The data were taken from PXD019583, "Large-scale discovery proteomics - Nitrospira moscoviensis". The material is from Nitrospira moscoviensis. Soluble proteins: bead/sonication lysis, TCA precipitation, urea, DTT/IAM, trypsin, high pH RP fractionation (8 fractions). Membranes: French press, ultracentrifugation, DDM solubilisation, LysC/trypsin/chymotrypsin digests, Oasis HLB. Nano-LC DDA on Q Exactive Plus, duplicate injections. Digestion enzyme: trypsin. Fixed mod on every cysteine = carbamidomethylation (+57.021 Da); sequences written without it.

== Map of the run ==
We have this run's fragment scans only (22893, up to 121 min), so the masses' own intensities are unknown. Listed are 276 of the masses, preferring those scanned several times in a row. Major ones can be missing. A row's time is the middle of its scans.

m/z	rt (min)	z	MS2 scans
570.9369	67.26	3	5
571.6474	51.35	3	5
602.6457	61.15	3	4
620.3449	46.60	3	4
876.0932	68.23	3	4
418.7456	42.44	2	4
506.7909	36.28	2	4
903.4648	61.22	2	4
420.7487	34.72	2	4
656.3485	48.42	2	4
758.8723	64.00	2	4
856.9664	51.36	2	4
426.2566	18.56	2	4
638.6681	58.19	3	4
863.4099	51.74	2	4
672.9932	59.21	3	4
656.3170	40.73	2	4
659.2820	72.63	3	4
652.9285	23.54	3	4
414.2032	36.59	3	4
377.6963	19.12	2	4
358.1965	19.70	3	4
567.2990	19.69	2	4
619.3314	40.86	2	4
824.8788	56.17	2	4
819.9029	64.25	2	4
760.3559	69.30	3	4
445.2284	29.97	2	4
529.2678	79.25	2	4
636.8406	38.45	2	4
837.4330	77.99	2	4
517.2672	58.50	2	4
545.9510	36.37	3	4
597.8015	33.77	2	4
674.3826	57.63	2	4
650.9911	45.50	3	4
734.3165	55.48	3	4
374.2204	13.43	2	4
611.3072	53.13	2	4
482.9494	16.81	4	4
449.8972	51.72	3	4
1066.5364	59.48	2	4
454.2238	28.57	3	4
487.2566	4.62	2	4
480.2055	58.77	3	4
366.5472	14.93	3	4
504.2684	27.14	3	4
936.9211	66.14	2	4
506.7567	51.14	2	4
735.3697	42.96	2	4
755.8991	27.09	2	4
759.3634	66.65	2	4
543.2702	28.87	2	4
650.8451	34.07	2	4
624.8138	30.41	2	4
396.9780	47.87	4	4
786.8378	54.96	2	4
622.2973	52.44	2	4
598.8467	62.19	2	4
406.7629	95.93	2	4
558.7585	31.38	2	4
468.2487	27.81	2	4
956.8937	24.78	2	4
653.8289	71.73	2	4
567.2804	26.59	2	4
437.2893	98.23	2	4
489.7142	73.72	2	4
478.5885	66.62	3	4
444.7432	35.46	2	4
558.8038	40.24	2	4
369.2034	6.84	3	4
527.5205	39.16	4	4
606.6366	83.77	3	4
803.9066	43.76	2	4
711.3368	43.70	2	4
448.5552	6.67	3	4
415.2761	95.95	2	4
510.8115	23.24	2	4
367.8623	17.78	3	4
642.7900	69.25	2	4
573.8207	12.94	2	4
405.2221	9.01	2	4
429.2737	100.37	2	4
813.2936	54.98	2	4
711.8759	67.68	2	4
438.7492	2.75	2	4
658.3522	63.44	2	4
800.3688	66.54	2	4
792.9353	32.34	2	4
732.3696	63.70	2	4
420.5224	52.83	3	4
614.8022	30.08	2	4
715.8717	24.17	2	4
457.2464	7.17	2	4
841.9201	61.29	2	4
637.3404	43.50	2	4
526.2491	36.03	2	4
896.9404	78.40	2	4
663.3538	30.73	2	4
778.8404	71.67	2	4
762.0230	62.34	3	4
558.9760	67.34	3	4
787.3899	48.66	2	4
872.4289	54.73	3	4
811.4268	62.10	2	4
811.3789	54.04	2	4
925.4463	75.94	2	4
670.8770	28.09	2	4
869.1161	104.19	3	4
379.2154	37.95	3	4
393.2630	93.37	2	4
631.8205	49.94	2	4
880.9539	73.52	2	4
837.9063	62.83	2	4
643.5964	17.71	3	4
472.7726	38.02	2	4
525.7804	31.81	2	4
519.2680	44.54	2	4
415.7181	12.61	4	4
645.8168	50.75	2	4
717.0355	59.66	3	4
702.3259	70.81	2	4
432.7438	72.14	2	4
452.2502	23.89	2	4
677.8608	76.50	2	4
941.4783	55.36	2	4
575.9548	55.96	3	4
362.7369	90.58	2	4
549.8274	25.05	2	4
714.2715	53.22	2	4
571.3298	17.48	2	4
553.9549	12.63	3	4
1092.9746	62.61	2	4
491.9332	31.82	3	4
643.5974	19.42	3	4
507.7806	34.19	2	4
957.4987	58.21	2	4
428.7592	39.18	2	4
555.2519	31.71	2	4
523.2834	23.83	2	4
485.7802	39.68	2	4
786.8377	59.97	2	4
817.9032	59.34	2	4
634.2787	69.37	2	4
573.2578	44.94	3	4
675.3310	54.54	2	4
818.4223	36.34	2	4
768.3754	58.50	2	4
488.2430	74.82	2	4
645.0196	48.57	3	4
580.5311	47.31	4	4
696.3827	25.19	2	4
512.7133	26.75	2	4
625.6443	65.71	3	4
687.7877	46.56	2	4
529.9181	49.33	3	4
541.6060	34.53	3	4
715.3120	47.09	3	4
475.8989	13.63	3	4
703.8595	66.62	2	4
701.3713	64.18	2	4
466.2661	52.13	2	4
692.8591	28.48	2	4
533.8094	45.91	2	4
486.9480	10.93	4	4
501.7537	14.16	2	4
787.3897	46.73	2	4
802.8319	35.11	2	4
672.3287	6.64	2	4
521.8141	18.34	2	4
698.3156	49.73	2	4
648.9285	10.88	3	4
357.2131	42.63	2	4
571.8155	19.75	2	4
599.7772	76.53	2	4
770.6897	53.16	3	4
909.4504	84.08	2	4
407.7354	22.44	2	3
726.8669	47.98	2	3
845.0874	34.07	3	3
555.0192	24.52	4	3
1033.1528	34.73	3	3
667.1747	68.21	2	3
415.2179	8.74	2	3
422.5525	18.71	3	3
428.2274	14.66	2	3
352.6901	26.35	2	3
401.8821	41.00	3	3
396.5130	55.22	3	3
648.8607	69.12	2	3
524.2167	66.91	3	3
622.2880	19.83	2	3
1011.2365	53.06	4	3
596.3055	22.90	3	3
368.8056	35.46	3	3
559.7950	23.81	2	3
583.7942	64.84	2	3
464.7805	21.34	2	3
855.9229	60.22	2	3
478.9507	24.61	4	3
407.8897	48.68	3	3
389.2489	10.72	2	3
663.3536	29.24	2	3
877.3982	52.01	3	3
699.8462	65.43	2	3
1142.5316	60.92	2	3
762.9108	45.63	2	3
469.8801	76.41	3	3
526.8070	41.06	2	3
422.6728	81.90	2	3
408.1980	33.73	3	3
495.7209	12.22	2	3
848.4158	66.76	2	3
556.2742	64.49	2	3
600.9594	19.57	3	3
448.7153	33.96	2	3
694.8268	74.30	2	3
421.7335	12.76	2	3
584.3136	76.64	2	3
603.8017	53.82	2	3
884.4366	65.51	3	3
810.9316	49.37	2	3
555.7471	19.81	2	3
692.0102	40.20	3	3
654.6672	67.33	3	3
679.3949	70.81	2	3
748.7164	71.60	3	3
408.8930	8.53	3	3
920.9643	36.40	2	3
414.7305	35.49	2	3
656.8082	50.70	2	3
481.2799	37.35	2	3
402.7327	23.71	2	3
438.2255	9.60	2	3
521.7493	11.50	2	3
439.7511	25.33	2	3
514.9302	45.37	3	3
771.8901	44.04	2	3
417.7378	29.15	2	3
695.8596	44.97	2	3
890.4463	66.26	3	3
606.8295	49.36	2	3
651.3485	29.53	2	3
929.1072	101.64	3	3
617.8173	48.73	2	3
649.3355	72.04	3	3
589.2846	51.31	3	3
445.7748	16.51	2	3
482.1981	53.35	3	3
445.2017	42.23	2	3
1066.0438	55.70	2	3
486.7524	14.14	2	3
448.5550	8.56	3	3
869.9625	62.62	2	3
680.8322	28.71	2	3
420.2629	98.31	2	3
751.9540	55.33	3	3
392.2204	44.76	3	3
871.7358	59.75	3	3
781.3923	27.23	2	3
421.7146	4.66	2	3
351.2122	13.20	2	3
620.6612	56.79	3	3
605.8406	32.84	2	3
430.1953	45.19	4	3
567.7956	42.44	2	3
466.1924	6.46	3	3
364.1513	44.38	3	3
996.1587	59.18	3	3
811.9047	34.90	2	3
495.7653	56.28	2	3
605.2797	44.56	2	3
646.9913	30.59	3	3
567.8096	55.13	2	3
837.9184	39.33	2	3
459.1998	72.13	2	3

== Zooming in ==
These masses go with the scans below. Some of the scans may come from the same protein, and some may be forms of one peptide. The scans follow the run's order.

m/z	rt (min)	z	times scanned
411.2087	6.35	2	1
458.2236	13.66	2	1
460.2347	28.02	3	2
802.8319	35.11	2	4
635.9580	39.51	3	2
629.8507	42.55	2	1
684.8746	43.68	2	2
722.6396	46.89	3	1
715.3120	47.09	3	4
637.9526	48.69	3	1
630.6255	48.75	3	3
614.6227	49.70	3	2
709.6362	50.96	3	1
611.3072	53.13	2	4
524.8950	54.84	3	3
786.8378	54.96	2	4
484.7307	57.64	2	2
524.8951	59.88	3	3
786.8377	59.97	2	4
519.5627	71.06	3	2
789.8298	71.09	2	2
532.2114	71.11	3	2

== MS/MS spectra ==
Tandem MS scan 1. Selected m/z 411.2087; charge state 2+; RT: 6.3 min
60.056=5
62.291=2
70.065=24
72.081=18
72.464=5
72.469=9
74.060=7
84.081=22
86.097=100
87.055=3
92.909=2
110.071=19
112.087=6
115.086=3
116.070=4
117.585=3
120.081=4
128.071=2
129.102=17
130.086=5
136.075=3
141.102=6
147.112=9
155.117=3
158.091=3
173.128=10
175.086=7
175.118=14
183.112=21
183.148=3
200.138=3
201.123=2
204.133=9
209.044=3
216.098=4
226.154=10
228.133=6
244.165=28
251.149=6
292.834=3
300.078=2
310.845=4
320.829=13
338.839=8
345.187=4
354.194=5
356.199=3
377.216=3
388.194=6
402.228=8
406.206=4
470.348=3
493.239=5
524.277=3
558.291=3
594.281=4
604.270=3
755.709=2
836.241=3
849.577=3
Peptide candidates: {"LNTSW[Oxidation]GK": "75%", "other": "25%"}
Source protein: Putative Nitrite oxidoreductase, alpha subunit (NITMOv2_4538, A0A0K2GJY5), if the peptide is right
Fragment annotation: Imm-T 74.060; Imm-K-NH3 84.081; Imm-L/I 86.097; Imm-N 87.055; y1-H2O 129.102; y1-NH3 130.086; y1 147.112; a2 200.138; y2 204.133; b2 228.133; y3-H2O 388.194; y3 406.206; y4 493.239; y5 594.281

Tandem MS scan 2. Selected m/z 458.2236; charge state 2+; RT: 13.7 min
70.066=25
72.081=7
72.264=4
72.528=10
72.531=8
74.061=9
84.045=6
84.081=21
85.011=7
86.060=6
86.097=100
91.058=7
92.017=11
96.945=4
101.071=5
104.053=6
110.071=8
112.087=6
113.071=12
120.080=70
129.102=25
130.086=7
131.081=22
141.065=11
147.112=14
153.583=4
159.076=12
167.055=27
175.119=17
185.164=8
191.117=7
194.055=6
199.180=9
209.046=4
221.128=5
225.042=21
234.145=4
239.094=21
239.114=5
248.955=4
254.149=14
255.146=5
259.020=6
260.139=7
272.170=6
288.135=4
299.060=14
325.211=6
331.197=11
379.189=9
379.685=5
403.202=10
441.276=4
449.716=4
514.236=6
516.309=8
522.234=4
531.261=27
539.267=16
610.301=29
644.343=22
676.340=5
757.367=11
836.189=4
Peptide candidates: {"GTFAH[Oxidation]NPR": "70%", "other": "30%"}
Source protein: Putative Nitrite oxidoreductase, alpha subunit (NITMOv2_4538, A0A0K2GJY5), if the peptide is right
Fragment annotation: Imm-P 70.066; Imm-T 74.061; Imm-H 110.071; Imm-R-NH3 112.087; Imm-F 120.080; a2 131.081; b2-H2O 141.065; b2 159.076; y1 175.119; y2-NH3 255.146; y2 272.170; b3-H2O 288.135; y6++ 379.189; parent-NH3++ 449.716; y4-NH3 522.234; y4 539.267; y5 610.301; y6 757.367

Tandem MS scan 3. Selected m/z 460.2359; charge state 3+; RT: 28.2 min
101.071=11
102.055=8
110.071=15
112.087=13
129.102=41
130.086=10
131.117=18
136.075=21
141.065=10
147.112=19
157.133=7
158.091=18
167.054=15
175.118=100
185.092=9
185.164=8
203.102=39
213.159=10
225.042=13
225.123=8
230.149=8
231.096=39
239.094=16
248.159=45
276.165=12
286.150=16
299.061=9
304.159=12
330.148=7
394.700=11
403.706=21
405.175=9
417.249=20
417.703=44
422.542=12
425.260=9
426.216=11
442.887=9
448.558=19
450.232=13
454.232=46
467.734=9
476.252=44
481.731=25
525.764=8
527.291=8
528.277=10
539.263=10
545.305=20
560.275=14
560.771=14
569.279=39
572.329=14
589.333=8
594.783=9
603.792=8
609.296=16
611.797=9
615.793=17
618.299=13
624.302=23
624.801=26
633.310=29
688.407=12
Peptide candidates: {"IQSLKPEQIER with a calcium ion in place of two protons (+37.947 Da) (unlocalised)": "90%"}
Source protein: Putative Nitrite oxidoreductase, alpha subunit (NITMOv2_4538, A0A0K2GJY5)
Fragment annotation: Imm-Q 101.071; Imm-E 102.055; Imm-R-NH3 112.087; y1-NH3 158.091; y1 175.118; b2-NH3 225.123; y2-H2O 286.150; y2 304.159; y6++ 405.175; y3 417.249; b7++ 417.703; y10+++ 422.542; parent-H2O+++ 454.232; b8++ 481.731; y8++ 525.764; y4-H2O 527.291; y4-NH3 528.277; y4 545.305; y9-H2O++ 560.275; y9-NH3++ 560.771; y9++ 569.279; y10-H2O++ 624.302; y10-NH3++ 624.801; y10++ 633.310

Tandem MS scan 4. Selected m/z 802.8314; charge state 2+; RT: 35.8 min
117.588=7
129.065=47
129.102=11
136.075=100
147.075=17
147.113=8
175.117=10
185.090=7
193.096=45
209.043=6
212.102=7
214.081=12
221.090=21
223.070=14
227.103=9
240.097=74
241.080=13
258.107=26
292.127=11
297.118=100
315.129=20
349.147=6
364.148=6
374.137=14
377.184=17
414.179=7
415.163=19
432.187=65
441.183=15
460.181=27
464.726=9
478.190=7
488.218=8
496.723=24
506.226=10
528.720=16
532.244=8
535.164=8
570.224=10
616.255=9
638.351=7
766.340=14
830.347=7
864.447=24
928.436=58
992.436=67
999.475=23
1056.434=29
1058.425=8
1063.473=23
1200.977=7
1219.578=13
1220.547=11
Peptide candidates: {"EQGYAPEM[Oxidation]IEMM[Dioxidation]K": "55%", "EQGYAPEM[Oxidation]IEM[Dioxidation]MK": "35%"}
The fragments leave the site open.
Source protein: Putative Nitrite oxidoreductase, alpha subunit (NITMOv2_4538, A0A0K2GJY5)
Fragment annotation (top candidate): y1-H2O 129.102; Imm-Y 136.075; y1 147.113; b2-H2O 240.097; b2-NH3 241.080; b2 258.107; internal GYA 292.127; b3-H2O 297.118; b3 315.129; internal QGY 349.147; internal PEM[Oxidation] 374.137; y3 441.183; b4-H2O 460.181; b4 478.190; y8-CH4SO++ 496.723; y8++ 528.720; y4 570.224; y6-CH4SO 766.340; y6 830.347; y8-CH4SO 992.436; y8 1056.434; y9-CH4SO 1063.473

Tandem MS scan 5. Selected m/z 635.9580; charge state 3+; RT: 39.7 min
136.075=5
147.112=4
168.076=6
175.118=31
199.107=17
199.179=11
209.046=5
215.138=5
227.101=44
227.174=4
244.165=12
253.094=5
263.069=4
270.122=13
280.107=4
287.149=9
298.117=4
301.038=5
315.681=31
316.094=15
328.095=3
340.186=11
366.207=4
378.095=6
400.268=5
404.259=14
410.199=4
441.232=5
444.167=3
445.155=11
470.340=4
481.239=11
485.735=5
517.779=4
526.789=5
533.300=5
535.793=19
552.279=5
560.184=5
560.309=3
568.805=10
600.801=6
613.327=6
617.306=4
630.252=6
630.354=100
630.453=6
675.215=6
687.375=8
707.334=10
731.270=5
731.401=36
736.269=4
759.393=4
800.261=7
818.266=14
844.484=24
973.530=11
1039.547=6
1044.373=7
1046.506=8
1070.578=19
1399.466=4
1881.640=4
Peptide candidates: {"QWM[Oxidation]DDGSPELTPETKR": "99%"}
Source protein: Putative Nitrite oxidoreductase, alpha subunit (NITMOv2_4538, A0A0K2GJY5)
Fragment annotation: y1 175.118; internal TP 199.107; internal LT 215.138; internal PE 227.101; internal M[Oxidation]D 263.069; a2 287.149; b2-NH3 298.117; y5++ 315.681; internal PEL 340.186; y6++ 366.207; internal M[Oxidation]DD 378.095; y3 404.259; internal PELT 441.232; b3-H2O 444.167; b3-NH3 445.155; y9-H2O++ 526.789; y4 533.300; y9++ 535.793; b4-NH3 560.184; y5-NH3 613.327; y5 630.354; y6 731.401; b7-H2O 818.266; y7 844.484; y8 973.530; b9-H2O 1044.373; y9 1070.578

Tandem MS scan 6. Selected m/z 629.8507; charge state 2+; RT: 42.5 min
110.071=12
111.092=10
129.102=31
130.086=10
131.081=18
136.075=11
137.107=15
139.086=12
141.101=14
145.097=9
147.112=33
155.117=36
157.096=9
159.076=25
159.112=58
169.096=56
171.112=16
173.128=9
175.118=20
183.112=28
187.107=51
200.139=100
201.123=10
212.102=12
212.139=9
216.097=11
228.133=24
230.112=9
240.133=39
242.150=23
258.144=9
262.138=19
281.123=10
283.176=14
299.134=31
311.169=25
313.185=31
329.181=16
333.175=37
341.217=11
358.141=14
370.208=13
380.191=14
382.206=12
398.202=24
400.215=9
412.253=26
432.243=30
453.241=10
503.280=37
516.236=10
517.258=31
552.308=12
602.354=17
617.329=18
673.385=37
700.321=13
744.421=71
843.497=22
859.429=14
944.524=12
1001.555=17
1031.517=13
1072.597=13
Peptide candidates: {"VSAGTVAAVAVADK": "99%"}
Source protein: Putative Nitrite oxidoreductase, alpha subunit (NITMOv2_4538, A0A0K2GJY5)
Fragment annotation: y1-H2O 129.102; y1-NH3 130.086; internal SA-CO 131.081; y1 147.112; internal SA 159.076; a2 159.112; b2-H2O 169.096; internal VA 171.112; internal TV-CO 173.128; internal TV-H2O 183.112; b2 187.107; internal TV 201.123; internal AGT-H2O 212.102; internal SAG 216.097; internal AGT 230.112; b3-H2O 240.133; internal VAA 242.150; b3 258.144; y2 262.138; internal AAVA 313.185; y3 333.175; internal VAAV 341.217; b5-H2O 398.202; y4 432.243; y5 503.280; y7 673.385; y8 744.421; y9 843.497; y11 1001.555; y12 1072.597
Probable co-eluting peptide: NITAGANPMEIK (2+, m/z 629.82): b2 228.133; b3 329.181; b4 400.215; y5 617.329; y8 859.429; y10 1031.517

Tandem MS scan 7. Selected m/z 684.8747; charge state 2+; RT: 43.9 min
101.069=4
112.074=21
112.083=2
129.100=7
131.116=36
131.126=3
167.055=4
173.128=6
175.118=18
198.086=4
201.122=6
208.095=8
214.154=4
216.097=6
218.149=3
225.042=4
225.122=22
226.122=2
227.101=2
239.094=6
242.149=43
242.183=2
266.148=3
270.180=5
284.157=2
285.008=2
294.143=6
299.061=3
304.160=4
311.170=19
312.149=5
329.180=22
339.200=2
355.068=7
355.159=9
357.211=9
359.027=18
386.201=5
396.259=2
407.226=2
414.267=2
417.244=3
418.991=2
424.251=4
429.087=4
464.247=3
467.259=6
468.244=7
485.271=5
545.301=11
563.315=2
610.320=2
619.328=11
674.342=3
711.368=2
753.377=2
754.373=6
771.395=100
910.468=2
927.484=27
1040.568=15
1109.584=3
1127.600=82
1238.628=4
Compared with scan 3, this peptide measures about 9.95 Da lighter. Recurring here: that scan's y1, y2, y3 and y4.
Peptide candidates: {"IQSLK[Formyl]PEQIER": "90%"}
Source protein: Putative Nitrite oxidoreductase, alpha subunit (NITMOv2_4538, A0A0K2GJY5)
Fragment annotation: Imm-Q 101.069; internal SL-CO 173.128; y1 175.118; internal QS-H2O 198.086; internal SL 201.122; a2 214.154; internal QS 216.097; b2-NH3 225.122; internal PE 227.101; b2 242.149; internal LK[Formyl]-CO 242.183; internal LK[Formyl] 270.180; y2 304.160; b3-H2O 311.170; b3 329.180; b6-H2O++ 339.200; internal PEQ 355.159; internal SLK[Formyl] 357.211; y6++ 386.201; y3 417.244; b4-H2O 424.251; y7++ 464.247; b8-NH3++ 468.244; internal QSLK[Formyl] 485.271; y4 545.301; y10-H2O++ 619.328; y5 674.342; y6-NH3 754.373; y6 771.395; y7 927.484; y8 1040.568; y9-H2O 1109.584; y9 1127.600; y10-NH3 1238.628

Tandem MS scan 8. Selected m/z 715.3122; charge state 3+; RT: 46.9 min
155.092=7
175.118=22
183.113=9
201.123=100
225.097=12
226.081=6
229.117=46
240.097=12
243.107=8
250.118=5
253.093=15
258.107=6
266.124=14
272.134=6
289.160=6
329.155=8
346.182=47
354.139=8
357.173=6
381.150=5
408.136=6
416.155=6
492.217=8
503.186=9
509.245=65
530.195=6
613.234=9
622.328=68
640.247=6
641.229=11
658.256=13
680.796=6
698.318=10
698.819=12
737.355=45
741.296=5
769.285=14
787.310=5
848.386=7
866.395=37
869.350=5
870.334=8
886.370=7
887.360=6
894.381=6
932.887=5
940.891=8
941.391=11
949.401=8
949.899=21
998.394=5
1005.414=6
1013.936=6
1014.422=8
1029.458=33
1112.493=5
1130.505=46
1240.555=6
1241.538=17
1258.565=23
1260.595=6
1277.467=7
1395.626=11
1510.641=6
Peptide candidates: {"VEQNYDHQTYEDLYGNR": "99%"}
Source protein: Putative Nitrite oxidoreductase, alpha subunit (NITMOv2_4538, A0A0K2GJY5)
Fragment annotation: y1 175.118; a2 201.123; internal DH-CO 225.097; b2 229.117; internal EQ-H2O 240.097; internal QN 243.107; internal DH 253.093; internal EQ 258.107; internal HQ 266.124; y2-NH3 272.134; y2 289.160; y3-NH3 329.155; y3 346.182; b3 357.173; internal DHQ 381.150; internal YED 408.136; internal YDH 416.155; y4-NH3 492.217; y4 509.245; internal NYDH 530.195; y5 622.328; y11++ 698.318; y11++ 13C 698.819; y6 737.355; y7-H2O 848.386; y7 866.395; b7 886.370; y14++ 894.381; y15-H2O++ 949.401; y15-NH3++ 949.899; b8 1014.422; y8 1029.458; y9-H2O 1112.493; y9 1130.505; y10-H2O 1240.555; y10-NH3 1241.538; y10 1258.565; y11 1395.626; y12 1510.641

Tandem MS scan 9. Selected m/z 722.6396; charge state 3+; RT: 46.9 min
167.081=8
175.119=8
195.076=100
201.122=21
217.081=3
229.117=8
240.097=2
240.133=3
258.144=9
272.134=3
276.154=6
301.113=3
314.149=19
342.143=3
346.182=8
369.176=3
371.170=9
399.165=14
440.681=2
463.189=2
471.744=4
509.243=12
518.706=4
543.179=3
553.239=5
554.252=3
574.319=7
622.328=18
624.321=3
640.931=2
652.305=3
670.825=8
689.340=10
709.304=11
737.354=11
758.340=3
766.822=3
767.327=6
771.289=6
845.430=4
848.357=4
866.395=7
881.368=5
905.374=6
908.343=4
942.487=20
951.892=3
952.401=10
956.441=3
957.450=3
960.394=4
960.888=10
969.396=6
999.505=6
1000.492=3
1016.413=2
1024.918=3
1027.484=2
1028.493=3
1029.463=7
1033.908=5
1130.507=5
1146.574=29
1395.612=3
Against scan 8, the neutral mass is about 21.98 Da heavier. The peaks in common include that scan's y3, y4, y5, y6, y7, y8, y9 and y11. Shifted by that mass, divided by the ion's charge: scan 8's b7 to 908.343, y14++ to 905.374.
Peptide candidates: {"VEQNYDHQTYEDLYGNR with a sodium ion in place of a proton (+21.982 Da); the site is not settled": "90%"}
Source protein: Putative Nitrite oxidoreductase, alpha subunit (NITMOv2_4538, A0A0K2GJY5)
Fragment annotation: y1 175.119; a2 201.122; b2 229.117; y2-NH3 272.134; y3 346.182; y6++ 369.176; y4 509.243; b8++ 518.706; internal QNYD[Cation:Na] 543.179; y5 622.328; y6 737.354; y12++ 766.822; y12++ 13C 767.327; b6 771.289; y13++ 848.357; y7 866.395; y14++ 905.374; b7 908.343; y15-H2O++ 960.394; y15-NH3++ 960.888; y15++ 969.396; y16-H2O++ 1024.918; y8 1029.463; y16++ 1033.908; y9 1130.507; y11 1395.612

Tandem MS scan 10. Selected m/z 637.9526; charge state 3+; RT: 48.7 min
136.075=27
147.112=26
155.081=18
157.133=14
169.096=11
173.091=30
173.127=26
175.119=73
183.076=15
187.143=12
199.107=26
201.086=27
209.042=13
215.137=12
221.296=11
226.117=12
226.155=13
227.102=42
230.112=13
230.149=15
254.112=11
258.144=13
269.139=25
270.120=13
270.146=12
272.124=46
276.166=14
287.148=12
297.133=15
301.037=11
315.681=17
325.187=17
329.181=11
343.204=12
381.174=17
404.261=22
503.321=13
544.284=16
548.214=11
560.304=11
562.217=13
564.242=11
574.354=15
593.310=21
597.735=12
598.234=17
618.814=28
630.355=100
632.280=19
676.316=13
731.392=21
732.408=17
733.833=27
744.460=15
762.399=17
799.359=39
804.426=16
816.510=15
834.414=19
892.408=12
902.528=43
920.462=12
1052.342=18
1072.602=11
Compared with scan 5, this peptide measures about 5.98 Da heavier. Shared peaks include that scan's y1, y3, y5, y5++ and y6.
Peptide candidates: {"QWMDDGSPELTPETKR, carrying a sodium ion in place of a proton (+21.982 Da) at an undetermined site": "90%"}
Source protein: Putative Nitrite oxidoreductase, alpha subunit (NITMOv2_4538, A0A0K2GJY5)
Fragment annotation: y1 175.119; a2 287.148; b2-H2O 297.133; y5++ 315.681; y3 404.261; y11++ 618.814; y5 630.355; parent-NH3+++ 632.280; y12++ 676.316; y6 731.392; y13++ 733.833; y14++ 799.359; y15++ 892.408

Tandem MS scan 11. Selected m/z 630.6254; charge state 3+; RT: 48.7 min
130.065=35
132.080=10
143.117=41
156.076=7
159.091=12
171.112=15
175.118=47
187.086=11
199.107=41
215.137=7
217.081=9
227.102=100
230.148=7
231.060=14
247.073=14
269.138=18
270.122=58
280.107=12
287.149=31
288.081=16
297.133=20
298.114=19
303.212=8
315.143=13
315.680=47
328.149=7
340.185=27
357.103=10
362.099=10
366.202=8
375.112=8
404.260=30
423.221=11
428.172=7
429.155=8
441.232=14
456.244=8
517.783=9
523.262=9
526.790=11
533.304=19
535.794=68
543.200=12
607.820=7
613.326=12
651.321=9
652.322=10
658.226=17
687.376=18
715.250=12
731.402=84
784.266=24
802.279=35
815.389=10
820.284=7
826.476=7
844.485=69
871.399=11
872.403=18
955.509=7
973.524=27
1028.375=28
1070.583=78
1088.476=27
Against scan 5, the neutral mass is about 16.00 Da lighter. The peaks in common include that scan's y4, y5++, y6, y6++, y7, y8, y9 and y9++.
Peptide candidates: {"QWMDDGSPELTPETKR": "99%"}
Source protein: Putative Nitrite oxidoreductase, alpha subunit (NITMOv2_4538, A0A0K2GJY5)
Fragment annotation: Imm-W 159.091; internal TP-CO 171.112; y1 175.118; internal TP 199.107; internal LT 215.137; internal PE 227.102; internal TK 230.148; internal DD 231.060; internal MD 247.073; a2 287.149; internal DDG 288.081; b2-H2O 297.133; b2-NH3 298.114; y2 303.212; b2 315.143; y5++ 315.680; internal TPE 328.149; internal PEL 340.185; internal MDD 362.099; y6++ 366.202; internal DDGS 375.112; y3 404.260; b3-H2O 428.172; b3-NH3 429.155; internal PELT 441.232; internal PETK 456.244; y9-H2O++ 526.790; y4 533.304; y9++ 535.794; b4-H2O 543.200; y11++ 607.820; y5-NH3 613.326; b5-H2O 658.226; b6-H2O 715.250; y6 731.402; b7-H2O 802.279; b7 820.284; y7-H2O 826.476; y7 844.485; y15-H2O++ 872.403; y8-H2O 955.509; y8 973.524; b9-H2O 1028.375; y9 1070.583

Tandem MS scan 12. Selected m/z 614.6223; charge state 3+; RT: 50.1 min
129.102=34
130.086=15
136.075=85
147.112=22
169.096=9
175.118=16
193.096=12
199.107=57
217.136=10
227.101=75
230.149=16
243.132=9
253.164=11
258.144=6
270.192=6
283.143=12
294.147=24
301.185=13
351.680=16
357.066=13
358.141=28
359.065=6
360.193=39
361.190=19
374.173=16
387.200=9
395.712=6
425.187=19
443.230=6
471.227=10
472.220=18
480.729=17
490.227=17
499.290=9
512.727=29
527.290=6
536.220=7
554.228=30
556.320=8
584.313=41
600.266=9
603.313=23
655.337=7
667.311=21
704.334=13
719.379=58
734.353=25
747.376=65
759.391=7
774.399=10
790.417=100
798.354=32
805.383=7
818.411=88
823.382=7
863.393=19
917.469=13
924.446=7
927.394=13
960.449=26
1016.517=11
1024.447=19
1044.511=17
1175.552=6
Peptide candidates: {"LREQGYAPEMIEMM[Oxidation]K": "95%"}
Source protein: Putative Nitrite oxidoreductase, alpha subunit (NITMOv2_4538, A0A0K2GJY5)
Fragment annotation: y1-H2O 129.102; y1-NH3 130.086; Imm-Y 136.075; y1 147.112; y2-CH4SO 230.149; b2-NH3 253.164; b2 270.192; y2 294.147; internal PEM 358.141; y3-CH4SO 361.190; internal EMI 374.173; y3 425.187; internal REQG 471.227; y8-CH4SO++ 480.729; y8++ 512.727; b4 527.290; y4-H2O 536.220; y4 554.228; a5 556.320; b5 584.313; internal PEMIE 600.266; y5-CH4SO 603.313; y5 667.311; a6 719.379; y6-CH4SO 734.353; b6 747.376; a7 790.417; y6 798.354; b7 818.411; y7-CH4SO 863.393; y7 927.394; y8-CH4SO 960.449; a9 1016.517; y8 1024.447; b9 1044.511; b10 1175.552

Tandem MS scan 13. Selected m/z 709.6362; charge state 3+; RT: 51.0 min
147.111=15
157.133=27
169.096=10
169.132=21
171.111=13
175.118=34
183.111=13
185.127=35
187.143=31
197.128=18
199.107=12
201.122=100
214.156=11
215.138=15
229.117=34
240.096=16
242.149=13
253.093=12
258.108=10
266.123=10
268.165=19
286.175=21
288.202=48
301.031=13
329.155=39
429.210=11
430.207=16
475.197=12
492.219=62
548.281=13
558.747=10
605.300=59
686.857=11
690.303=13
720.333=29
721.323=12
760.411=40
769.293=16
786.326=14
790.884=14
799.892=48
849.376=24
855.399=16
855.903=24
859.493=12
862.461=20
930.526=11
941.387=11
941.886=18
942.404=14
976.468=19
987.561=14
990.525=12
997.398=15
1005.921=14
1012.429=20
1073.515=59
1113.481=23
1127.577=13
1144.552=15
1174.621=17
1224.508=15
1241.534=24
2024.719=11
Against scan 8, the neutral mass is about 17.03 Da lighter. Shared peaks include that scan's b2 and y1. Moved by the same mass: scan 8's y3 to 329.155, y4 to 492.219, y5 to 605.300, y6 to 720.333, y7 to 849.376.
Peptide candidates: {"VEQNYDHQTYEDLYGN[Ammonia-loss]R": "75%", "other": "25%"}
Source protein: Putative Nitrite oxidoreductase, alpha subunit (NITMOv2_4538, A0A0K2GJY5), if the peptide is right
Fragment annotation: y1 175.118; a2 201.122; b2 229.117; y3 329.155; y4-NH3 475.197; y4 492.219; y5 605.300; y6 720.333; y7 849.376; y15-NH3++ 941.387; y15-NH3++ 13C 941.886; b8-NH3 997.398; y16-NH3++ 1005.921; y8 1012.429; y9 1113.481; y10-NH3 1224.508; y10 1241.534

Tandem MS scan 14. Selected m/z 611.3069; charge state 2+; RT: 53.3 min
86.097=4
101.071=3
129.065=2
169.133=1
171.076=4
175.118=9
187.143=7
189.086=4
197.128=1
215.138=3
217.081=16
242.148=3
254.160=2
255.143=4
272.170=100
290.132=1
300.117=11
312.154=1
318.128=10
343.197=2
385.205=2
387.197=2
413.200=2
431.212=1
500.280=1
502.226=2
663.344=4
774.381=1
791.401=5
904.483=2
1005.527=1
Peptide candidates: {"TDTLQYLDPR": "99%"}
Source protein: Putative Nitrite oxidoreductase, alpha subunit (NITMOv2_4538, A0A0K2GJY5)
Fragment annotation: Imm-L/I 86.097; Imm-Q 101.071; y1 175.118; internal TL-CO 187.143; a2 189.086; internal TL-H2O 197.128; internal TL 215.138; b2 217.081; internal LQ 242.148; y2-H2O 254.160; y2-NH3 255.143; y2 272.170; a3 290.132; b3-H2O 300.117; b3 318.128; internal TLQ 343.197; y3 387.197; b4-H2O 413.200; b4 431.212; y4 500.280; y5 663.344; y6-NH3 774.381; y6 791.401; y7 904.483; y8 1005.527

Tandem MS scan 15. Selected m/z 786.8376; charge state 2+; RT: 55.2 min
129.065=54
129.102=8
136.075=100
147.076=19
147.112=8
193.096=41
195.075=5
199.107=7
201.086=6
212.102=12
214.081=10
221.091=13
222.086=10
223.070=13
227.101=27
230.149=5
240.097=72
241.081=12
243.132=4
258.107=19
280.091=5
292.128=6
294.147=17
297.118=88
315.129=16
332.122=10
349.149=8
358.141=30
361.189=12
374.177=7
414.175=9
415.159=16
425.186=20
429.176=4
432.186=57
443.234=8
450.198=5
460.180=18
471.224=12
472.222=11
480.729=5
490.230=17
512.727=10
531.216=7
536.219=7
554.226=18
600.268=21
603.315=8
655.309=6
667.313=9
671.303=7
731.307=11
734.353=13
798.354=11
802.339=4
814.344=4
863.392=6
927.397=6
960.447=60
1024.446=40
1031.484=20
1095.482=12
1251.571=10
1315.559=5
Compared with scan 12, the neutral mass is about 269.18 Da lighter. Recurring here: scan 12's y2, y3, y4, y5, y6, y7, y8 and y8++. Shifted by that mass: that scan's b4 to 258.107 (b2 here), b5 to 315.129 (b3 here).
Peptide candidates: {"EQGYAPEMIEMM[Oxidation]K": "95%"}
Source protein: Putative Nitrite oxidoreductase, alpha subunit (NITMOv2_4538, A0A0K2GJY5)
Fragment annotation: y1-H2O 129.102; Imm-Y 136.075; y1 147.112; internal GY-CO 193.096; internal PE-CO 199.107; internal GY 221.091; internal PE 227.101; y2-CH4SO 230.149; b2-H2O 240.097; b2-NH3 241.081; internal IE 243.132; b2 258.107; internal GYA 292.128; y2 294.147; b3-H2O 297.118; b3 315.129; internal QGY 349.149; internal PEM 358.141; y3-CH4SO 361.189; y3 425.186; internal APEM 429.176; b4-H2O 460.180; internal PEMI 471.224; y8-CH4SO++ 480.729; y4-CH4SO 490.230; y8++ 512.727; b5-H2O 531.216; y4-H2O 536.219; y4 554.226; internal PEMIE 600.268; y5-CH4SO 603.315; y5 667.313; internal PEMIEM 731.307; y6-CH4SO 734.353; y6 798.354; y7-CH4SO 863.392; y7 927.397; y8-CH4SO 960.447; y8 1024.446; y9-CH4SO 1031.484; y9 1095.482; y11-CH4SO 1251.571; y11 1315.559

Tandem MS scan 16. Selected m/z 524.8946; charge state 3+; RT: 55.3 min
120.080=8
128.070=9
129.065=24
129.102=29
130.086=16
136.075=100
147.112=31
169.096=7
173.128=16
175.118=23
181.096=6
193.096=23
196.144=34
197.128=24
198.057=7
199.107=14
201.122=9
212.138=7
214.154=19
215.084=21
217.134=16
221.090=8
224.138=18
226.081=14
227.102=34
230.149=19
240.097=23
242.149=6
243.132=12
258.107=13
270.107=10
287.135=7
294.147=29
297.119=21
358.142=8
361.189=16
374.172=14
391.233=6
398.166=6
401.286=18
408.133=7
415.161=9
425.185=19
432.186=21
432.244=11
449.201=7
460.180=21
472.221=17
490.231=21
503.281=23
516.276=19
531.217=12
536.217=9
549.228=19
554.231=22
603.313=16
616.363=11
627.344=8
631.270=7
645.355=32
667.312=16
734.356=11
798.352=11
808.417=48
The same neutral mass as scan 15, in a different charge state and at about the same time. The peaks in common include scan 15's b2, y1, y2, y3, y4, y5 and y6.
Peptide candidates: {"EQGYAPEMIEMM[Oxidation]K": "95%", "EQGYAPEMIEM[Oxidation]MK": "5%"}
The fragments leave the site open.
Source protein: Putative Nitrite oxidoreductase, alpha subunit (NITMOv2_4538, A0A0K2GJY5)
Fragment annotation (top candidate): y1-H2O 129.102; y1-NH3 130.086; Imm-Y 136.075; y1 147.112; y2-CH4SO 230.149; b2-H2O 240.097; b2 258.107; a3 287.135; y2 294.147; b3-H2O 297.119; internal PEM 358.142; y3-CH4SO 361.189; internal EMI 374.172; y3 425.185; b4-H2O 460.180; y4-CH4SO 490.231; b5-H2O 531.217; y4-H2O 536.217; b5 549.228; y4 554.231; y5-CH4SO 603.313; y5 667.312; y6-CH4SO 734.356; y6 798.352

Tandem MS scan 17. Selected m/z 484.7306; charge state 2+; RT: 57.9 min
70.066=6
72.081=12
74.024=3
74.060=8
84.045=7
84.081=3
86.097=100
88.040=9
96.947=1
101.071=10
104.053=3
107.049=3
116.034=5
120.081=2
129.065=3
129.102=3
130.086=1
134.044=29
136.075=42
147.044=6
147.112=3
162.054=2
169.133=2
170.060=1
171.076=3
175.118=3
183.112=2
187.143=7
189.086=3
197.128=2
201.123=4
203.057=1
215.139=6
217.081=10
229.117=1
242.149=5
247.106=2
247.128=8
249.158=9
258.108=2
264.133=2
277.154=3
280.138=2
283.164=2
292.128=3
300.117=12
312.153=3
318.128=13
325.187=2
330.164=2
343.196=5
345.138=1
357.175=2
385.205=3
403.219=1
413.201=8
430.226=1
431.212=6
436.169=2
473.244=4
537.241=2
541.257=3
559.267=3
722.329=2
Compared with scan 14, the neutral mass is about 253.15 Da lighter. Recurring here: that scan's b2, b3 and b4. Shifted by that mass: scan 14's y3 to 134.044 (y1 here), y4 to 247.128 (y2 here).
Peptide candidates: {"TDTLQYLD": "99%"}
Source protein: Putative Nitrite oxidoreductase, alpha subunit (NITMOv2_4538, A0A0K2GJY5)
Fragment annotation: a1 74.060; Imm-Q-NH3 84.045; Imm-L/I 86.097; Imm-D 88.040; Imm-Q 101.071; y1-H2O 116.034; y1 134.044; Imm-Y 136.075; internal TL-CO 187.143; a2 189.086; internal TL-H2O 197.128; internal TL 215.139; b2 217.081; y2-H2O 229.117; internal LQ 242.149; y2 247.128; internal YL-CO 249.158; internal QY-CO 264.133; internal YL 277.154; internal QY 292.128; b3-H2O 300.117; internal DTL-H2O 312.153; b3 318.128; internal TLQ-H2O 325.187; internal DTL 330.164; internal TLQ 343.196; a4 403.219; b4-H2O 413.201; b4 431.212; b5-H2O 541.257; b5 559.267; b6 722.329

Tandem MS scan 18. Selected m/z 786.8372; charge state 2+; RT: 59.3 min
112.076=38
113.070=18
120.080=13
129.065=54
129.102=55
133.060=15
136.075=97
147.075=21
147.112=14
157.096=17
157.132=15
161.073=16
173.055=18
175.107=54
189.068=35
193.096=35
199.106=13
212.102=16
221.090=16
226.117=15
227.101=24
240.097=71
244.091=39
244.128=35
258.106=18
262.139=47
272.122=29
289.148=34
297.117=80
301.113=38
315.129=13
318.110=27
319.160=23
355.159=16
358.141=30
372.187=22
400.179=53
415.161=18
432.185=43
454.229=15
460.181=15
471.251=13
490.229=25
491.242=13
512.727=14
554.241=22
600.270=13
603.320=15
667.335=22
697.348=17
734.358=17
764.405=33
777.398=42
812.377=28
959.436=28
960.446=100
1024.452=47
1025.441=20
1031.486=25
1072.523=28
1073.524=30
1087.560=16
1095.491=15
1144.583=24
Peptide candidates: {"EQGYAPEMIEM[Oxidation]MK": "35%", "EQGYAPEM[Oxidation]IEMMK": "35%", "EQGYAPEMIEMM[Oxidation]K": "30%"}
The fragments leave the site open.
Source protein: Putative Nitrite oxidoreductase, alpha subunit (NITMOv2_4538, A0A0K2GJY5)
Fragment annotation (top candidate): y1-H2O 129.102; Imm-Y 136.075; y1 147.112; b2-H2O 240.097; b2 258.106; b3-H2O 297.117; b3 315.129; internal PEM 358.141; b4-H2O 460.181; y4-CH4SO 490.229; y8++ 512.727; y4 554.241; internal PEMIE 600.270; y6-CH4SO 734.358; y8-CH4SO 960.446; y8 1024.452; y9-CH4SO 1031.486; y9 1095.491

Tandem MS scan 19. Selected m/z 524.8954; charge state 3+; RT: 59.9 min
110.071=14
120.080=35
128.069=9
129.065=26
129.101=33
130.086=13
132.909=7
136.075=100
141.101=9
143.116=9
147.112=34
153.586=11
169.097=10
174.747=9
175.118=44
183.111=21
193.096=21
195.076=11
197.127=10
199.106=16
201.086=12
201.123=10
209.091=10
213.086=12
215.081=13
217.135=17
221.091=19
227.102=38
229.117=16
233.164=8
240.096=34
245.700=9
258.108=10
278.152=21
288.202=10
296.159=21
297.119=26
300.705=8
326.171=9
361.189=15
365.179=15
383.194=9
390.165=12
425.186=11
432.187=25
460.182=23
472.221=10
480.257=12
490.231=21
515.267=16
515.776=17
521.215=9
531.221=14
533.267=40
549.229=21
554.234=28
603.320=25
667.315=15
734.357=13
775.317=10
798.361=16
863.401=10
The same precursor as scan 16, but 5 min later. A modification may sit on another residue here, which would move the fragments between the two sites. Shared peaks include scan 16's b2, b5, y1, y3, y4, y5 and y6.
Peptide candidates: {"EQGYAPEMIEM[Oxidation]MK": "90%", "EQGYAPEMIEMM[Oxidation]K": "5%"}
The fragments leave the site open.
Source protein: Putative Nitrite oxidoreductase, alpha subunit (NITMOv2_4538, A0A0K2GJY5)
Fragment annotation (top candidate): y1-H2O 129.101; y1-NH3 130.086; Imm-Y 136.075; y1 147.112; b2-H2O 240.096; b2 258.108; y2 278.152; b3-H2O 297.119; y3-CH4SO 361.189; internal IEM[Oxidation] 390.165; y3 425.186; b4-H2O 460.182; y4-CH4SO 490.231; b5-H2O 531.221; b5 549.229; y4 554.234; y5-CH4SO 603.320; y5 667.315; y6-CH4SO 734.357; b7 775.317; y6 798.361; y7-CH4SO 863.401

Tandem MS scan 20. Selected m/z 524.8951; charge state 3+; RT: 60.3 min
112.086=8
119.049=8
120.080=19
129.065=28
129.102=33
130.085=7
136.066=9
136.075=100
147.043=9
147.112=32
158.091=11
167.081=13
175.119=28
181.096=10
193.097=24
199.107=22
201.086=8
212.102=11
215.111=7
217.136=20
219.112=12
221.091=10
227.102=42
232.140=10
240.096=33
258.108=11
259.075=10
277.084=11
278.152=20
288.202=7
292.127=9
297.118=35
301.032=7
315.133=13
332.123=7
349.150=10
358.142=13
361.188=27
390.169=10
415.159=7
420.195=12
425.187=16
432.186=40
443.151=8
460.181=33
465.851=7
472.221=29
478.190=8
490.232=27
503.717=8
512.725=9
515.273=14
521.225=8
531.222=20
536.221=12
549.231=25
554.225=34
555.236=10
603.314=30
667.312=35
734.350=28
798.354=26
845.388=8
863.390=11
The same precursor as scan 19 and at about the same time. Shared peaks include that scan's b2, b5, y1, y2, y3, y4, y5 and y6.
Peptide candidates: {"EQGYAPEMIEM[Oxidation]MK": "95%", "EQGYAPEMIEMM[Oxidation]K": "5%"}
The fragments leave the site open.
Source protein: Putative Nitrite oxidoreductase, alpha subunit (NITMOv2_4538, A0A0K2GJY5)
Fragment annotation (top candidate): y1-H2O 129.102; y1-NH3 130.085; Imm-Y 136.075; y1 147.112; internal GY-CO 193.097; internal PE-CO 199.107; internal GY 221.091; internal PE 227.102; b2-H2O 240.096; b2 258.108; internal EM[Oxidation]-H2O 259.075; internal EM[Oxidation] 277.084; y2 278.152; internal GYA 292.127; b3-H2O 297.118; b3 315.133; internal QGY 349.150; internal PEM 358.142; y3-CH4SO 361.188; internal IEM[Oxidation] 390.169; y3 425.187; b4-H2O 460.181; b4 478.190; y4-CH4SO 490.232; y8-H2O++ 503.717; y8++ 512.725; b5-H2O 531.222; y4-H2O 536.221; b5 549.231; y4 554.225; y5-CH4SO 603.314; y5 667.312; y6 798.354

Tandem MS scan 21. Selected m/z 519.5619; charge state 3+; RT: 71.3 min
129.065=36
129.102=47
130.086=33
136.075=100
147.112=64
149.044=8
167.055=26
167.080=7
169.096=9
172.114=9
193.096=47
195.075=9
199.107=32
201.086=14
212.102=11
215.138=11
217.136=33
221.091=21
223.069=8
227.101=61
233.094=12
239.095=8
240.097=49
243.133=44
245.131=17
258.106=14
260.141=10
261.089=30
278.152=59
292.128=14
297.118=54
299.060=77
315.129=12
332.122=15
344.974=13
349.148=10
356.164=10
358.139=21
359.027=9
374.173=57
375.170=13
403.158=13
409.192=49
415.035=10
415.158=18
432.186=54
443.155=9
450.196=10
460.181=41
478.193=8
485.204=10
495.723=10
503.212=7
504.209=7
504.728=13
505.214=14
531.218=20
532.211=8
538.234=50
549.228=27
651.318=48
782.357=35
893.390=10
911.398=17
Compared with scan 15, the neutral mass is about 16.00 Da lighter. The peaks in common include that scan's b2, b3 and y1. Shifted by that mass: that scan's y2 to 278.152, y3 to 409.192, y4 to 538.234, y5 to 651.318, y6 to 782.357.
Peptide candidates: {"EQGYAPEMIEMMK": "99%"}
Source protein: Putative Nitrite oxidoreductase, alpha subunit (NITMOv2_4538, A0A0K2GJY5)
Fragment annotation: y1-H2O 129.102; y1-NH3 130.086; Imm-Y 136.075; y1 147.112; internal AP 169.096; internal GY-CO 193.096; internal PE-CO 199.107; internal IE-CO 215.138; internal MI-CO 217.136; internal GY 221.091; internal PE 227.101; internal EM-CO 233.094; b2-H2O 240.097; internal IE 243.133; internal MI 245.131; b2 258.106; y2-H2O 260.141; internal EM 261.089; y2 278.152; internal GYA 292.128; b3-H2O 297.118; b3 315.129; internal QGY 349.148; internal EMI-H2O 356.164; internal PEM 358.139; internal EMI 374.173; y3 409.192; a4 450.196; b4-H2O 460.181; b4 478.193; y8-H2O++ 495.723; internal EMIE 503.212; y8++ 504.728; internal MIEM 505.214; b5-H2O 531.218; y4 538.234; b5 549.228; y5 651.318; y6 782.357; y7-H2O 893.390; y7 911.398

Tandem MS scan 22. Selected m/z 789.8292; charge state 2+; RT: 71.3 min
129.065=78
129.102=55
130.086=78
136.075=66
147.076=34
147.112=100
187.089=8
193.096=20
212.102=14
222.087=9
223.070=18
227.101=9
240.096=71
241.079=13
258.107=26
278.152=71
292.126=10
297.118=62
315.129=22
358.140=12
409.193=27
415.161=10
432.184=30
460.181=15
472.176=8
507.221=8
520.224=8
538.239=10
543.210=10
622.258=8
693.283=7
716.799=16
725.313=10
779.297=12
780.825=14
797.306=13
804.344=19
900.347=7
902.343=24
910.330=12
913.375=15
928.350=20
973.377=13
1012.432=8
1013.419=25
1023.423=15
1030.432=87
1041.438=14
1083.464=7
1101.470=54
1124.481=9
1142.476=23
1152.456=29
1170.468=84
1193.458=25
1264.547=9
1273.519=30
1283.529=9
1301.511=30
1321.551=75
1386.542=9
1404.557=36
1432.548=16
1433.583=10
Compared with scan 21, the neutral mass is about 21.98 Da heavier. Recurring here: scan 21's b2, b3, y1, y2, y3 and y4.
Peptide candidates: {"EQGYAPEMIEMMK + a sodium ion in place of a proton (+21.982 Da) (site open)": "90%"}
Source protein: Putative Nitrite oxidoreductase, alpha subunit (NITMOv2_4538, A0A0K2GJY5)
Fragment annotation: y1-H2O 129.102; y1-NH3 130.086; Imm-Y 136.075; y1 147.112; b2-H2O 240.096; b2-NH3 241.079; b2 258.107; y2 278.152; internal GYA 292.126; b3-H2O 297.118; b3 315.129; y3 409.193; b4-H2O 460.181; y4-H2O 520.224; y4 538.239; y12-NH3++ 716.799; y12++ 725.313; b7-H2O 779.297; parent-H2O++ 780.825; b7 797.306; a8 900.347; b8-H2O 910.330; b8 928.350; y8-H2O 1012.432; y8-NH3 1013.419; b9-H2O 1023.423; y8 1030.432; b9 1041.438; y9-H2O 1083.464; y9 1101.470; a10 1142.476; b10-H2O 1152.456; b10 1170.468; y10 1264.547; a11 1273.519; b11 1301.511; y11 1321.551; a12 1404.557; b12 1432.548

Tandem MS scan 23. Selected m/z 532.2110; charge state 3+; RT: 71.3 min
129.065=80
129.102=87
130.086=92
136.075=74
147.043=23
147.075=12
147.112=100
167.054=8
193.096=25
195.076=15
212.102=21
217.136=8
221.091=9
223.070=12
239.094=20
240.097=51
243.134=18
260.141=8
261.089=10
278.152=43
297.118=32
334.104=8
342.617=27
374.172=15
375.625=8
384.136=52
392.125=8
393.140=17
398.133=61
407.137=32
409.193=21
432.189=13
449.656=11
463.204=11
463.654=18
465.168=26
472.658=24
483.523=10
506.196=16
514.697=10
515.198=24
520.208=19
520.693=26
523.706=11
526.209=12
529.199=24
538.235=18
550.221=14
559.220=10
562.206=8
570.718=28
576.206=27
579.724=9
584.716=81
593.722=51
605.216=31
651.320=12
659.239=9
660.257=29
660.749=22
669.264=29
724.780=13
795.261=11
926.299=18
Relative to scan 21, the neutral mass is about 37.95 Da heavier. Shared peaks include that scan's y1, y2, y3, y4 and y5. Shifted by that mass, divided by the ion's charge: scan 21's y8++ to 523.706.
Peptide candidates: {"EQGYAPEMIEMMK plus a calcium ion in place of two protons (+37.947 Da), site not determined": "90%"}
Source protein: Putative Nitrite oxidoreductase, alpha subunit (NITMOv2_4538, A0A0K2GJY5)
Fragment annotation: y1-H2O 129.102; y1-NH3 130.086; Imm-Y 136.075; y1 147.112; b2-H2O 240.097; y2-H2O 260.141; y2 278.152; b3-H2O 297.118; internal MIE 374.172; y3 409.193; y8-H2O++ 514.697; y8++ 523.706; parent-H2O+++ 526.209; y4 538.235; y9-H2O++ 550.221; y9++ 559.220; y5 651.320; y11-H2O++ 660.257; y11-NH3++ 660.749; y11++ 669.264; y12-NH3++ 724.780; b7-H2O 795.261; b8-H2O 926.299

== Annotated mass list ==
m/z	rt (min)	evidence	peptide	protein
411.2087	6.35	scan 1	LNTSW[Oxidation]GK (uncertain)	Putative Nitrite oxidoreductase, alpha subunit (A0A0K2GJY5), if the peptide is right
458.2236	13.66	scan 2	GTFAH[Oxidation]NPR (uncertain)	Putative Nitrite oxidoreductase, alpha subunit (A0A0K2GJY5), if the peptide is right
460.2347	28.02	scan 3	IQSLKPEQIER + a calcium ion in place of two protons (+37.947 Da) (site open)	Putative Nitrite oxidoreductase, alpha subunit (A0A0K2GJY5)
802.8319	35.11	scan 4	EQGYAPEM[Oxidation]IEMM[Dioxidation]K (site uncertain)	Putative Nitrite oxidoreductase, alpha subunit (A0A0K2GJY5)
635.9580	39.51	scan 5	QWM[Oxidation]DDGSPELTPETKR	Putative Nitrite oxidoreductase, alpha subunit (A0A0K2GJY5)
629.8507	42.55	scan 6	VSAGTVAAVAVADK	Putative Nitrite oxidoreductase, alpha subunit (A0A0K2GJY5)
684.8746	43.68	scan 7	IQSLK[Formyl]PEQIER	Putative Nitrite oxidoreductase, alpha subunit (A0A0K2GJY5)
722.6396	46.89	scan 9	VEQNYDHQTYEDLYGNR, carrying a sodium ion in place of a proton (+21.982 Da) at an undetermined site	Putative Nitrite oxidoreductase, alpha subunit (A0A0K2GJY5)
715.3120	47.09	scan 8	VEQNYDHQTYEDLYGNR	Putative Nitrite oxidoreductase, alpha subunit (A0A0K2GJY5)
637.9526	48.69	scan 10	QWMDDGSPELTPETKR, carrying a sodium ion in place of a proton (+21.982 Da) at an undetermined site	Putative Nitrite oxidoreductase, alpha subunit (A0A0K2GJY5)
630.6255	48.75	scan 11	QWMDDGSPELTPETKR	Putative Nitrite oxidoreductase, alpha subunit (A0A0K2GJY5)
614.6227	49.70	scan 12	LREQGYAPEMIEMM[Oxidation]K	Putative Nitrite oxidoreductase, alpha subunit (A0A0K2GJY5)
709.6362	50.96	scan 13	VEQNYDHQTYEDLYGN[Ammonia-loss]R (uncertain)	Putative Nitrite oxidoreductase, alpha subunit (A0A0K2GJY5), if the peptide is right
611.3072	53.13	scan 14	TDTLQYLDPR	Putative Nitrite oxidoreductase, alpha subunit (A0A0K2GJY5)
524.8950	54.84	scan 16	EQGYAPEMIEMM[Oxidation]K (site uncertain)	Putative Nitrite oxidoreductase, alpha subunit (A0A0K2GJY5)
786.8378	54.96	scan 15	EQGYAPEMIEMM[Oxidation]K	Putative Nitrite oxidoreductase, alpha subunit (A0A0K2GJY5)
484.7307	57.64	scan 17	TDTLQYLD	Putative Nitrite oxidoreductase, alpha subunit (A0A0K2GJY5)
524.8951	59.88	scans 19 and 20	EQGYAPEMIEM[Oxidation]MK (site uncertain)	Putative Nitrite oxidoreductase, alpha subunit (A0A0K2GJY5)
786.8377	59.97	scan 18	EQGYAPEMIEM[Oxidation]MK (site uncertain)	Putative Nitrite oxidoreductase, alpha subunit (A0A0K2GJY5)
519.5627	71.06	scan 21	EQGYAPEMIEMMK	Putative Nitrite oxidoreductase, alpha subunit (A0A0K2GJY5)
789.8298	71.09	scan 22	EQGYAPEMIEMMK and a sodium ion in place of a proton (+21.982 Da), position not fixed by the fragments	Putative Nitrite oxidoreductase, alpha subunit (A0A0K2GJY5)
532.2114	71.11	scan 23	EQGYAPEMIEMMK plus a calcium ion in place of two protons (+37.947 Da), site not determined	Putative Nitrite oxidoreductase, alpha subunit (A0A0K2GJY5)

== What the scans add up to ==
- Scans 3, 4, 5, 6, 7, 8, 9, 10, 11, 12, 14, 15, 16, 17, 18, 19, 20, 21, 22 and 23: 8 peptides of Putative Nitrite oxidoreductase, alpha subunit (NITMOv2_4538, A0A0K2GJY5). These scans cover residues 11-24, 89-105, 142-157, 201-215, 390-399 and 418-428 of its 1145 residues. Scans 1, 2 and 13 may belong here too.